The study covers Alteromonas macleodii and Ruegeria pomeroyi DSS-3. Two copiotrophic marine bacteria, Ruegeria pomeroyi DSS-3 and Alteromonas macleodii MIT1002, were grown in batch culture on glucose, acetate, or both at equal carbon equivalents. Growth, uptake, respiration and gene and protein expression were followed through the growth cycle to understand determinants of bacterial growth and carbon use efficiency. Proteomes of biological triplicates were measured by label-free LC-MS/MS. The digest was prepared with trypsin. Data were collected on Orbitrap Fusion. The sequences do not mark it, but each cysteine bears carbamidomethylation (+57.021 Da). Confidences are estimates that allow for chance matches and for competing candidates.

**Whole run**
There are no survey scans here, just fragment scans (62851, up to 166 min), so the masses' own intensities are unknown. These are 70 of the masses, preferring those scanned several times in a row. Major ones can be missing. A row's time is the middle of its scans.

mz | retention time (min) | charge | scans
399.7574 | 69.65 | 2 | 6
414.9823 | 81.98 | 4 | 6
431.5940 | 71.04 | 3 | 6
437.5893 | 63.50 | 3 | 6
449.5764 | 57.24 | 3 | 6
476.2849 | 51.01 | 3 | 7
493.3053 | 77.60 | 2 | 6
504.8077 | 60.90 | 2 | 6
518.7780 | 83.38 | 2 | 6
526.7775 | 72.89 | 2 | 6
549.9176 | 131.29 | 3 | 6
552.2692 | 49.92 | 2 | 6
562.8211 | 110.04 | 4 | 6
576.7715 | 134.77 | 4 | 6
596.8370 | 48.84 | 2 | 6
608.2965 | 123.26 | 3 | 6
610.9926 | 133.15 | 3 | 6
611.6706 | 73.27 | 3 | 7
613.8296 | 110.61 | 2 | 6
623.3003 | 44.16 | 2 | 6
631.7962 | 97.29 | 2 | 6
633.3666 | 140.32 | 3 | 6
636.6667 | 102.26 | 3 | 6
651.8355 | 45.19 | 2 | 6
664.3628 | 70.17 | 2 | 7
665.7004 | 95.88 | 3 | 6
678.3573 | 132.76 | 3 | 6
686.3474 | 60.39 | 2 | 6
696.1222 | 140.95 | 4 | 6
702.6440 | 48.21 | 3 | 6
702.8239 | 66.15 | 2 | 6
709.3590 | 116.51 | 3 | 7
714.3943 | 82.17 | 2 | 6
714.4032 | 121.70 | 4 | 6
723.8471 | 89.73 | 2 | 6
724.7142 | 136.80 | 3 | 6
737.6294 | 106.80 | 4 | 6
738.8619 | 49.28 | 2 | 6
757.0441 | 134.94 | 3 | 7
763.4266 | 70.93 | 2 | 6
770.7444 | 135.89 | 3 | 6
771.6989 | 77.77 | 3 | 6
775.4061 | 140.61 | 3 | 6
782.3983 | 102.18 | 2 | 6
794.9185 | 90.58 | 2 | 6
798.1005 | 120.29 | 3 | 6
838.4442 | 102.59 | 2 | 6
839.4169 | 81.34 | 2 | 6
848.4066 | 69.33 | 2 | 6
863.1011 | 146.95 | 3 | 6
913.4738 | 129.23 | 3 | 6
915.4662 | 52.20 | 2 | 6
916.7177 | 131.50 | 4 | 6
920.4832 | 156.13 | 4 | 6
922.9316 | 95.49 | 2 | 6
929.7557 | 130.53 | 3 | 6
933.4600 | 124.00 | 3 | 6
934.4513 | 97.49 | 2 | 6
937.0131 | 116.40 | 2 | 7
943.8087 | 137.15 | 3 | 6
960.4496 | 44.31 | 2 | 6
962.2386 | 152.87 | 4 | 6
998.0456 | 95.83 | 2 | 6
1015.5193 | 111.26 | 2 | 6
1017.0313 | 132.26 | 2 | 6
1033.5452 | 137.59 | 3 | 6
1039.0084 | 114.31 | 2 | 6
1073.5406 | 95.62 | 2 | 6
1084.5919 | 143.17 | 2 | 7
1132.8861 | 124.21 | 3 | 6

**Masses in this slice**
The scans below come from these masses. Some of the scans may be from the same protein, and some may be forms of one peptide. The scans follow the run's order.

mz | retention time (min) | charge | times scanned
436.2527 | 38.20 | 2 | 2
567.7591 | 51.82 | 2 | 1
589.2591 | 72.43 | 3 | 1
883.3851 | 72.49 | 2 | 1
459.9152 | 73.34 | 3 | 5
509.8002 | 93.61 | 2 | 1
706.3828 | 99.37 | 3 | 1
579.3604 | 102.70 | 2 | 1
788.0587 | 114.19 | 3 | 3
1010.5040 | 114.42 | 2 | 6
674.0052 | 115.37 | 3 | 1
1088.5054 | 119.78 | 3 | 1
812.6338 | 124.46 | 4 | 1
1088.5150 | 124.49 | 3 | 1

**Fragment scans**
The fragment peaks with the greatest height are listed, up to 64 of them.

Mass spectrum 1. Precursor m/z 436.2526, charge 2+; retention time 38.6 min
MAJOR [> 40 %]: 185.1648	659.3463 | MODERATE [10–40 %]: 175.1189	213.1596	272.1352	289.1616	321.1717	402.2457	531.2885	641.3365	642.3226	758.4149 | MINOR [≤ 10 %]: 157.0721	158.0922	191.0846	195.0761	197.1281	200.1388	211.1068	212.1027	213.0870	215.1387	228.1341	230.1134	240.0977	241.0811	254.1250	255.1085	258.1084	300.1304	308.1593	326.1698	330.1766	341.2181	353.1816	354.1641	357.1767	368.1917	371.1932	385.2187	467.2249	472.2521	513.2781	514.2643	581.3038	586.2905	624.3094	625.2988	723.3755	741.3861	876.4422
Fragment ions: y1 +R (175.12), y2 +N (289.16), y3 +I (402.25), y4 +E (531.29), y5 +Q (659.35), y5^2+ (330.18), y6 +V (758.41), b2 +IV (213.16), b3 +Q (341.22), y1-17 (158.09), y2-17 (272.14), y3-17 (385.22), y4-18 (513.28), y4-17 (514.26), y5-18 (641.34), y5-17 (642.32), y5-18^2+ (321.17), y6-17 (741.39), a2 (185.16), internal VQ-28 (200.14), internal VQ (228.13), internal QE-28 (230.11), internal QE-18 (240.10), internal QE (258.11), internal QEI-18 (353.18), internal VQE (357.18), internal QEI (371.19)
Ranked matches:
- IVQEINR - very high

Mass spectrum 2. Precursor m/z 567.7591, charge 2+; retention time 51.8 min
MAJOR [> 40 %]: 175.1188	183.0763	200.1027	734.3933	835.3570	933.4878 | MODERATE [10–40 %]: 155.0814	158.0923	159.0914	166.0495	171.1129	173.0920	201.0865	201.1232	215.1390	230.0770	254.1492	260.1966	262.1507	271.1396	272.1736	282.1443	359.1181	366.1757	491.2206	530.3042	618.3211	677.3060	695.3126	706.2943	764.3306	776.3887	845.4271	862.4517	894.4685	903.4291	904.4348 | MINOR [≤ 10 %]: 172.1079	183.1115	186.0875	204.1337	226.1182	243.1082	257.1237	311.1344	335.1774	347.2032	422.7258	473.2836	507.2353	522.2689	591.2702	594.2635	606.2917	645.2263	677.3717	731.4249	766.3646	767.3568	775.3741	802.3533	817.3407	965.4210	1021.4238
Fragment ions: y1 +R (175.12), y2 +S (262.15), y4 +ND (491.22), y5 +W (677.31), y6 +S (764.33), b2 +EA (201.09), y1-17 (158.09), b2-18 (183.08), b3-18 (282.14), a2 (173.09), W immonium (159.09)
Ranked matches:
- EAVASWNDSR - high
Looks chimeric with: AQAQGFGGQIR (2+, m/z 566.80): b2 (200.10), b3 (271.14), y4 (473.28), y5 (530.30), y6 (677.37), y7 (734.39), y8 (862.45), y9 (933.49)

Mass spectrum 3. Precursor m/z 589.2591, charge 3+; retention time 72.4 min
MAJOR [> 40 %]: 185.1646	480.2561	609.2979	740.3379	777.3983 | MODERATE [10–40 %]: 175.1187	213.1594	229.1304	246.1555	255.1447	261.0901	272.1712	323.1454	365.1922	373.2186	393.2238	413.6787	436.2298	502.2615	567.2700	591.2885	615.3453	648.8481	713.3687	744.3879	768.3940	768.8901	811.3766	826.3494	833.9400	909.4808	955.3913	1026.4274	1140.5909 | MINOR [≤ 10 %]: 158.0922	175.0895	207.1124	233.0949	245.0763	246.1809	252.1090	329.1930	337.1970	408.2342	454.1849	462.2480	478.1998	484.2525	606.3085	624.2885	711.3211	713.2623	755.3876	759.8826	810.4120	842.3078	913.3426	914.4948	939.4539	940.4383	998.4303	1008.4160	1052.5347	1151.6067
Fragment ions: y1 +R (175.12), y2 +A (246.16), y3 +F (393.22), y4 +S (480.26), y5 +E (609.30), y6 +M (740.34), y7 +A (811.38), b4 (365.19), b5 +A (436.23), b6 +M (567.27), b7 +G (624.29), b8 +S (711.32), b9 +D (826.35), b9^2+ (413.68), b10 +E (955.39), b10^2+ (478.20), b11 +A (1026.43), y1-17 (158.09), y2-17 (229.13), y4-18 (462.25), y5-18 (591.29), b11-18 (1008.42), a4 (337.20), a5 (408.23), a11 (998.43), internal ME-28 (233.09), internal DE (245.08), internal GGH (252.11), internal ME (261.09), internal GGHA (323.15)
Ranked matches:
- LGGHAMGSDEAMESFAR - very high
Looks chimeric with: VLQERPEGIEIETPR (3+, m/z 589.32): b2 (213.16), y2 (272.17), y3 (373.22), y4 (502.26), y5 (615.35), y6 (744.39), b8 (909.48), y8 (914.49), y10 (1140.59), b10 (1151.61)

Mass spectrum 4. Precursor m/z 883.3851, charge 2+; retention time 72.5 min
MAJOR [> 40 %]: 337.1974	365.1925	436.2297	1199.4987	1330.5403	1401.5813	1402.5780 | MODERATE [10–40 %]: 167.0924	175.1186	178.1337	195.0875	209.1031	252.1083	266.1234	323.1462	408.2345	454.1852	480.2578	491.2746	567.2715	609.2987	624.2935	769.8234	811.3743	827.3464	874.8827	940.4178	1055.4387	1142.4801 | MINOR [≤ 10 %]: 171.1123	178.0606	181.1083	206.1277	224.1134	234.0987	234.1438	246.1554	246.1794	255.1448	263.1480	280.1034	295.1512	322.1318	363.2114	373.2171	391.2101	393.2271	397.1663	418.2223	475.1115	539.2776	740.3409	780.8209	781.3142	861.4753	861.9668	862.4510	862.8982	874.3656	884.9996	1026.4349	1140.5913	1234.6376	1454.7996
The same neutral mass as scan 3, at another charge and at about the same time. Shared peaks include scan 3's b11, y1, y2, y3, y4, y5, y6 and y7.
Fragment ions: y1 +R (175.12), y2 +A (246.16), y3 +F (393.23), y4 +S (480.26), y5 +E (609.30), y6 +M (740.34), y7 +A (811.37), y8 +E (940.42), y9 +D (1055.44), y10 +S (1142.48), y11 +G (1199.50), y12 +M (1330.54), y13 +A (1401.58), y14^2+ +H (769.82), b2 +LG (171.11), b4 +GH (365.19), b5 +A (436.23), b6 +M (567.27), b7 +G (624.29), b11 (1026.43), b5-18 (418.22), a4 (337.20), a5 (408.23), a6 (539.28), p-17^2+ (874.88), internal GH-28 (167.09), internal HA-28 (181.11), internal GH (195.09), internal HA (209.10), internal GGH (252.11), internal GHA (266.12), internal GGHA (323.15), internal GHAM (397.17), y13 isotope (1402.58)
Ranked matches:
- LGGHAMGSDEAMESFAR - very high

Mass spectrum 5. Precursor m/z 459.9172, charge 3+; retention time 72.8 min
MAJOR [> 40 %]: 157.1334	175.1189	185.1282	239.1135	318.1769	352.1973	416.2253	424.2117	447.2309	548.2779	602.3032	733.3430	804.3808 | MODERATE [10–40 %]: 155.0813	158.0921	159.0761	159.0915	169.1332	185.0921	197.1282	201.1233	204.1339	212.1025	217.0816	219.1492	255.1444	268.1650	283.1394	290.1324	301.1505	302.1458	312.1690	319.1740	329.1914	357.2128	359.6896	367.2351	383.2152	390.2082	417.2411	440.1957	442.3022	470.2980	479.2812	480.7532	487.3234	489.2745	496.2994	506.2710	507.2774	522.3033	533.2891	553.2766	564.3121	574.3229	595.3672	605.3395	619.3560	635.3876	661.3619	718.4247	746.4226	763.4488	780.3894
Fragment ions: y2 +GK (204.13), y3 +N (318.18), y4 +V (417.24), y5 +F (564.31), y7 +SE (780.39), b3 +KLD (357.21), b4 +I (470.30), y3-17 (301.15), a4 (442.30)
Ranked matches:
- KLDIQSEFVNGK - high
Looks chimeric with: THIPGIVITGASGR (3+, m/z 460.26): y1 (175.12), b2 (239.11), y3 (319.17), b3 (352.20), y4 (390.21), y5 (447.23), b5 (506.27), y6 (548.28), b6 (619.36), y7 (661.36), b7 (718.42)

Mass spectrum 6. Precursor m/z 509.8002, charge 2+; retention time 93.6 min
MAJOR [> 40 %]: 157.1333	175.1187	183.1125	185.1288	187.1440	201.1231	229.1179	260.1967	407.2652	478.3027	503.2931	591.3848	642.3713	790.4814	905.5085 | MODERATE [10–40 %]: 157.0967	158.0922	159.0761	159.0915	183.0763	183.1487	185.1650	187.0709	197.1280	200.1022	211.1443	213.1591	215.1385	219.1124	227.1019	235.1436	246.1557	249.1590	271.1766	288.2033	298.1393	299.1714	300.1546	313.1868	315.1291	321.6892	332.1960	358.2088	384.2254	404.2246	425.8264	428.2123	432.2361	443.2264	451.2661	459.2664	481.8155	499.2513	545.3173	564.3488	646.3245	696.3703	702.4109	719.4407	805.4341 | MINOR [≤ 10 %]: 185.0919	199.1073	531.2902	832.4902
Fragment ions: y2 +LK (260.20), y3 +F (407.27), y4 +A (478.30), y5 +I (591.38), y6 +Q (719.44), y7 +A (790.48), y8 +D (905.51), b2 +LD (229.12), b3 +A (300.15), b4 +Q (428.21), y6-17 (702.41), a2 (201.12), internal AQI (313.19), internal DAQ (315.13), internal IAF (332.20), internal AQIA (384.23)
Ranked matches:
- LDAQIAFLK - very high

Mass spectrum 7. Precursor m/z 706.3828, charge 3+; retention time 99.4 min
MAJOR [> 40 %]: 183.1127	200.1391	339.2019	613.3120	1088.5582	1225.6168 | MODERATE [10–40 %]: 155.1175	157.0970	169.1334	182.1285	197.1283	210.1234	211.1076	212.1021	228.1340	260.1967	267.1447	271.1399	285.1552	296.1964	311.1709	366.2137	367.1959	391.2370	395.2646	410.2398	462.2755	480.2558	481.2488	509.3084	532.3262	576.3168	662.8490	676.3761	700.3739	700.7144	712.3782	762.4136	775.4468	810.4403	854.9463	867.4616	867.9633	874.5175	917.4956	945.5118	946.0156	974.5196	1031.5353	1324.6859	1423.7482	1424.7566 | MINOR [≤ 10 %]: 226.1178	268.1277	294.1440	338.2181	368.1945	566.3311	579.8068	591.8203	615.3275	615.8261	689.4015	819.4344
Fragment ions: y2 +LK (260.20), y3 +M (391.24), y4 +A (462.28), y5 +N (576.32), y6 +I (689.40), y8 +PM (917.50), y9 +G (974.52), y10 +G (1031.54), y11 +G (1088.56), y12 +H (1225.62), y12^2+ (613.31), y13 +V (1324.69), y13^2+ (662.85), y14 +V (1423.75), y14^2+ (712.38), y16^2+ +PV (810.44), y17^2+ +N (867.46), y19^2+ +GV (945.51), b2 +QV (228.13), b3 +G (285.16), b2-18 (210.12), b2-17 (211.11), b3-18 (267.14), b3-17 (268.13), b4-18 (366.21), b4-17 (367.20), b5-18 (480.26), b7-18 (676.38), b8-18 (775.45), b9-18 (874.52), b13-18^2+ (591.82), b16-18^2+ (762.41), b17-18^2+ (819.43), b18-18^2+ (854.95), a2 (200.14), p-18^3+ (700.37), p-17^3+ (700.71), internal VG (157.10), internal PV-28 (169.13), internal PV (197.13), internal NP (212.10), internal GVN (271.14), internal PVV (296.20), internal VNP (311.17), internal GVNP (368.19), internal PVVV (395.26), internal VNPV (410.24), internal PVVVH (532.33), y17^2+ isotope (867.96), y19^2+ isotope (946.02), y14 isotope (1424.76)
Ranked matches:
- QVGVNPVVVHGGGPMINAMLK - very high

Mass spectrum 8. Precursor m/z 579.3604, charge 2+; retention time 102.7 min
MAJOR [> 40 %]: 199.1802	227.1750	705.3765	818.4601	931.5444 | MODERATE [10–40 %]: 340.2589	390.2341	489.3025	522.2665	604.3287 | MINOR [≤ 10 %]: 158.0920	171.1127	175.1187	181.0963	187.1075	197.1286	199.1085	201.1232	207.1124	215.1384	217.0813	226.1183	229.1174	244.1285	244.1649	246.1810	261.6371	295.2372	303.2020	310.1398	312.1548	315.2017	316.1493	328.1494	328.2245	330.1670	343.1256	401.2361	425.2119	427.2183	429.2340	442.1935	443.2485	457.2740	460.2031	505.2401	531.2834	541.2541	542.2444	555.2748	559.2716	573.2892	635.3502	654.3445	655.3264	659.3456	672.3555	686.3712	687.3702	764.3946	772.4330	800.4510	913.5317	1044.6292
Fragment ions: y2 +VK (246.18), y3 +G (303.20), y4 +S (390.23), y5 +V (489.30), y6 +D (604.33), y7 +T (705.38), y8 +L (818.46), y9 +L (931.54), y10 +L (1044.63), b2 +LL (227.18), b3 +L (340.26), y7-18 (687.37), y8-18 (800.45), y9-18 (913.53), y9-18^2+ (457.27), a2 (199.18), internal VS (187.11), internal LT-18 (197.13), internal LT (215.14), internal TD (217.08), internal VSG-18 (226.12), internal VSG (244.13), internal LTD-18 (312.15), internal TDV (316.15), internal LLT (328.22), internal LTD (330.17), internal LTDV (429.23), internal LLTD (443.25)
Ranked matches:
- LLLLTDVSGVK - very high
Looks chimeric with: SAPTEVLDGVELPSYR (3+, m/z 578.30): y1 (175.12), y3 (425.21), y4 (522.27), y5 (635.35), y6 (764.39)

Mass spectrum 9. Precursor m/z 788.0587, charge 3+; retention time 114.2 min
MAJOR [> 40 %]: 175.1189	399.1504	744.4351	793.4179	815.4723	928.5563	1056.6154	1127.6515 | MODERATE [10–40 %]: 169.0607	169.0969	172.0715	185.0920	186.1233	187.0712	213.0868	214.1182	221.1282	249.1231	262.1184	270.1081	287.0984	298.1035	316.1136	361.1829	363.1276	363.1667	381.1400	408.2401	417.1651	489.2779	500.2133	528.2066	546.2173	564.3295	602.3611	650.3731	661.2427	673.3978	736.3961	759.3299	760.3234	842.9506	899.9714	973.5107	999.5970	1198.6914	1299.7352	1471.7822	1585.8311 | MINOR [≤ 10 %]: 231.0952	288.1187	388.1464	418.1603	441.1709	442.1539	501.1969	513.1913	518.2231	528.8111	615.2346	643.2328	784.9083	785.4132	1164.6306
Fragment ions: y1 +R (175.12), y3 +AD (361.18), y4 +K (489.28), y5 +L (602.36), y6 +A (673.40), y7 +A (744.44), y8 +A (815.47), y8^2+ (408.24), y9 +I (928.56), y10 +A (999.60), y11 +G (1056.62), y11^2+ (528.81), y12 +A (1127.65), y12^2+ (564.33), y13 +A (1198.69), y14 +T (1299.74), y14^2+ (650.37), y16 +GD (1471.78), y16^2+ (736.40), y17 +N (1585.83), y17^2+ (793.42), y18^2+ +V (842.95), y19^2+ +N (899.97), y20^2+ +F (973.51), b2 +EG (187.07), b3 +E (316.11), b4 +T (417.17), y17-17^2+ (784.91), b2-18 (169.06), b3-18 (298.10), b4-18 (399.15), b5-18 (546.22), b6-17 (661.24), b7-18 (759.33), a3 (288.12), internal NG (172.07), internal NV-28 (186.12), internal ET-18 (213.09), internal NV (214.12), internal TF-28 (221.13), internal ET (231.10), internal TF (249.12), internal FN (262.12), internal NGD (287.10), internal TFN (363.17), internal NGDT (388.15), y17-17^2+ isotope (785.41)
Ranked matches:
- EGETFNVNGDTAAGAIAAALKADR - very high

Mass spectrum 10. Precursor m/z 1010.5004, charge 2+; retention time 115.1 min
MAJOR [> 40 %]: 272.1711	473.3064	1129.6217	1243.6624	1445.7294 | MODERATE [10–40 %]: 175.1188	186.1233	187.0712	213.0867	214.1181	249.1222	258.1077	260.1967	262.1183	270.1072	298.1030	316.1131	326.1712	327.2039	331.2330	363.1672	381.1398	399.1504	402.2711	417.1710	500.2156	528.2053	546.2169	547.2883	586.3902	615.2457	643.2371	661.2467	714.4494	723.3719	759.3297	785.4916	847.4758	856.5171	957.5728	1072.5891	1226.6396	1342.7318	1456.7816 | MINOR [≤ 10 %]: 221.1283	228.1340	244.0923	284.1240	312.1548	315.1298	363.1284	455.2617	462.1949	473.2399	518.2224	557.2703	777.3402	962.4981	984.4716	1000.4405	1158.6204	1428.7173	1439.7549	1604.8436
Relative to scan 9, this peptide measures about 342.17 Da lighter. The peaks in common include that scan's b2 and b3. Shifted by that mass: that scan's y5 to 260.20 (y2 here), y6 to 331.23 (y3 here), y7 to 402.27 (y4 here), y8 to 473.31 (y5 here), y9 to 586.39 (y6 here).
Fragment ions: y2 +LK (260.20), y3 +A (331.23), y4 +A (402.27), y5 +A (473.31), y6 +I (586.39), y8 +GA (714.45), y9 +A (785.49), y10 +A (856.52), y11 +T (957.57), y12 +D (1072.59), y13 +G (1129.62), y14 +N (1243.66), y15 +V (1342.73), y16 +N (1456.78), b2 +EG (187.07), b3 +E (316.11), b7 (777.34), y14-17 (1226.64), y16-17 (1439.75), b3-18 (298.10), b4-18 (399.15), b5-18 (546.22), b6-17 (661.25), b7-18 (759.33), internal NV-28 (186.12), internal NV (214.12), internal TF-28 (221.13), internal TF (249.12), internal FN (262.12), internal AIAA (327.20), internal TFN (363.17)
Ranked matches:
- EGETFNVNGDTAAGAIAAALK - very high
Looks chimeric with: GEAFGIPGETVDGMNVLSVK (2+, m/z 1010.50): b3 (258.11), b5 (462.19), y9 (962.50), y14 (1445.73)

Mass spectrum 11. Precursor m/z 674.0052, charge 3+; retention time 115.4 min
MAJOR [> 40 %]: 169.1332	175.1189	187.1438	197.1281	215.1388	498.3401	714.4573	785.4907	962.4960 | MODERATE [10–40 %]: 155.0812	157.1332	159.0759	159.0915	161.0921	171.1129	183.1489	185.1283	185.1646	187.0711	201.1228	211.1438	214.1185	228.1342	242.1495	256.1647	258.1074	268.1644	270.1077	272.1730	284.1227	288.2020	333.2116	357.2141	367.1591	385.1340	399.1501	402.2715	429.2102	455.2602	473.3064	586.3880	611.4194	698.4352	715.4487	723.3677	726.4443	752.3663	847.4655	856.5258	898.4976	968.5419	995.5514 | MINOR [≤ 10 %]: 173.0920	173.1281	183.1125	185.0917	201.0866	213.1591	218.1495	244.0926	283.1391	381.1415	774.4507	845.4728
Same neutral mass as scan 10, at another charge and at about the same time. Recurring here: that scan's b2, y4, y5, y6, y8, y9 and y10.
Fragment ions: y4 (402.27), y5 +A (473.31), y6 +I (586.39), y8 +GA (714.46), y9 +A (785.49), y10 +A (856.53), b2 +EG (187.07), b4-18 (399.15), a2 (159.08)
Ranked matches:
- EGETFNVNGDTAAGAIAAALK - high

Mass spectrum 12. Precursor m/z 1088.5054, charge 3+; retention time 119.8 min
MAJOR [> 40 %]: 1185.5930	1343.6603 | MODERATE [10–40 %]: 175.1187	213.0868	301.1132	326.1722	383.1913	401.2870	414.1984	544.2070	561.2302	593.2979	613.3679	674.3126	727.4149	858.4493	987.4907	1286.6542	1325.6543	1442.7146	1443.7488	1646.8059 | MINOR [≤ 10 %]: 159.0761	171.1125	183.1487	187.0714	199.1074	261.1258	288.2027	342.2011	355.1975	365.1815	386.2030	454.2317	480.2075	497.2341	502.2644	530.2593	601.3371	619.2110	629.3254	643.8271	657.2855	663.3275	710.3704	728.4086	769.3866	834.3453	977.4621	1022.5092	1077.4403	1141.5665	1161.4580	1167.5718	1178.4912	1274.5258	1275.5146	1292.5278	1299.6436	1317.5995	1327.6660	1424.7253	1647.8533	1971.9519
Fragment ions: y1 +R (175.12), y2 +L (288.20), y3 +L (401.29), y5 +PD (613.37), y6 +N (727.41), y7 +M (858.45), y8 +E (987.49), y10 +PT (1185.59), y10^2+ (593.30), y11 +T (1286.65), y11^2+ (643.83), y12 +G (1343.66), y13 +V (1442.71), y15 +GF (1646.81), y18 +PDL (1971.95), b2 +DA (187.07), b3 +N (301.11), b4 +L (414.20), b5 +M(+15.99) (561.23), b6 +I (674.31), b7 +C (834.35), b9 +DQ (1077.44), b10 +T (1178.49), b11 +N (1292.53), y6-17 (710.37), y6-18^2+ (355.20), y10-18 (1167.57), y12-18 (1325.65), y12-18^2+ (663.33), y13-18 (1424.73), b5-64 (497.23), b5-17 (544.21), b6-17 (657.29), b10-17 (1161.46), b11-18 (1274.53), b11-17 (1275.51), a2 (159.08), a4 (386.20), internal LG (171.11), internal TP (199.11), internal PD (213.09), internal LM(+15.99) (261.13), internal PDL (326.17), internal DLL (342.20), internal PDLG (383.19), internal PDLGF (530.26), internal PDLGFV (629.33)
Ranked matches:
- DANLM(+15.99)ICDQTNPDLGFVGTPTEMNPDLLR - very high

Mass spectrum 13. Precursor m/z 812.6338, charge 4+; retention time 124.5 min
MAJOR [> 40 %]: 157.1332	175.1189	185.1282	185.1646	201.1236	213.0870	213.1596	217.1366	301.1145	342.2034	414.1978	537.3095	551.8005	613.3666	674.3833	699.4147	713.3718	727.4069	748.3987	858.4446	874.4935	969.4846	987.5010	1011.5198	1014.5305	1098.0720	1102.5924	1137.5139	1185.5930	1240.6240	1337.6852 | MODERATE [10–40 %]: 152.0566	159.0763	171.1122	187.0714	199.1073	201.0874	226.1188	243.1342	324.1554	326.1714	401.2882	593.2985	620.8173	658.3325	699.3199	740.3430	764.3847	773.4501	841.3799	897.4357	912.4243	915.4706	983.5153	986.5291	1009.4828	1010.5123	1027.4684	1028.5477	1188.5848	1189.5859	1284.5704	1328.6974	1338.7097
Relative to scan 12, this peptide measures about 15.99 Da lighter. The peaks in common include scan 12's y1, y3, y5, y6, y7, y8, y10 and y10^2+.
Fragment ions: y1 +R (175.12), y3 +LL (401.29), y5 +PD (613.37), y6 +N (727.41), y7 +M (858.44), y8 +E (987.50), y10 +PT (1185.59), y10^2+ (593.30), b2 +DA (187.07), b3 +N (301.11), b4 +L (414.20), y8-18 (969.48), a2 (159.08), internal PDL (326.17), internal DLL (342.20)
Ranked matches:
- DANLMICDQTNPDLGFVGTPTEMNPDLLR - high

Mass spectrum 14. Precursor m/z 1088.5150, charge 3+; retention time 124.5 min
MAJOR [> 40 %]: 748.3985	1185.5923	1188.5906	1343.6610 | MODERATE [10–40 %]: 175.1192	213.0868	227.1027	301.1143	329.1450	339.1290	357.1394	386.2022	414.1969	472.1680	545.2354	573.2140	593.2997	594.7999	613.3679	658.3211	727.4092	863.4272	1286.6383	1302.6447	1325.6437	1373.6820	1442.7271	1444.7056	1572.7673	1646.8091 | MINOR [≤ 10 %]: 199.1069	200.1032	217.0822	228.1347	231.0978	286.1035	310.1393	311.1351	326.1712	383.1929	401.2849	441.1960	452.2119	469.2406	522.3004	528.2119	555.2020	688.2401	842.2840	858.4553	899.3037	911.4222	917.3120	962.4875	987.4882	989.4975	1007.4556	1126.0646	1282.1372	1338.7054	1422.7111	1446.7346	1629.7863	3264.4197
The same precursor as scan 12, but 5 min later. A modification may sit on another residue here, which would move the fragments between the two sites. Recurring here: scan 12's y7, y8, y10, y10^2+, y11, y12, y13 and y15.
Fragment ions: y1 +R (175.12), y3 +LL (401.28), y5 +PD (613.37), y6 +N (727.41), y7 +M (858.46), y8 +E (987.49), y10 +PT (1185.59), y10^2+ (593.30), y11 +T (1286.64), y12 +G (1343.66), y13 +V (1442.73), y15 +GF (1646.81), b3 +DAN (301.11), b4 +L (414.20), b5 +M (545.24), b6 +I (658.32), y12-18 (1325.64), y14-17 (1572.77), y15-17 (1629.79), b5-17 (528.21), a4 (386.20), internal TP (199.11), internal PD (213.09), internal NL (228.13), internal TE (231.10), internal TNP(+15.99)-18 (311.14), internal PDL (326.17), internal TNP(+15.99) (329.15)
Ranked matches:
- DANLMICDQTNP(+15.99)DLGFVGTPTEMNPDLLR - moderate
- DANLM(+15.99)ICDQTNPDLGFVGTPTEMNPDLLR - very low
The site of the modification is ambiguous.

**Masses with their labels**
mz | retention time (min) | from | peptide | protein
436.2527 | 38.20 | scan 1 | IVQEINR | argB
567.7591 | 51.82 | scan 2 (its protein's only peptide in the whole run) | EAVASWNDSR | DUF1127 domain-containing protein (A0A9Q3WEZ3) (rests on one peptide)
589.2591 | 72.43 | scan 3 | LGGHAMGSDEAMESFAR | argB
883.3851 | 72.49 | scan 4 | LGGHAMGSDEAMESFAR | argB
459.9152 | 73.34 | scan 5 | KLDIQSEFVNGK | argB
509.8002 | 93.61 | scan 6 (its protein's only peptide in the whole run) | LDAQIAFLK | 5'-deoxynucleotidase (Q5LRU6) (rests on one peptide)
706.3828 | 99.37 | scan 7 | QVGVNPVVVHGGGPMINAMLK | argB
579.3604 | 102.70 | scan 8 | LLLLTDVSGVK | argB
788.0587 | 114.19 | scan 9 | EGETFNVNGDTAAGAIAAALKADR | argB
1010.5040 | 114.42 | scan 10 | EGETFNVNGDTAAGAIAAALK | argB
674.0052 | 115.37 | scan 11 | EGETFNVNGDTAAGAIAAALK | argB
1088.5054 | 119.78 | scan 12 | DANLM(+15.99)ICDQTNPDLGFVGTPTEMNPDLLR | argB
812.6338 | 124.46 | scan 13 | DANLMICDQTNPDLGFVGTPTEMNPDLLR | argB
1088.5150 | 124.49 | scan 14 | DANLMICDQTNP(+15.99)DLGFVGTPTEMNPDLLR (site uncertain) | argB

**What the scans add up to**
- Scans 1, 3, 4, 5, 7, 8, 9, 10, 11, 12, 13 and 14: 8 peptides of Acetylglutamate kinase (argB, Q5LW17). These scans cover residues 36-52, 59-91, 114-120, 132-160 and 179-213 of its 287 residues.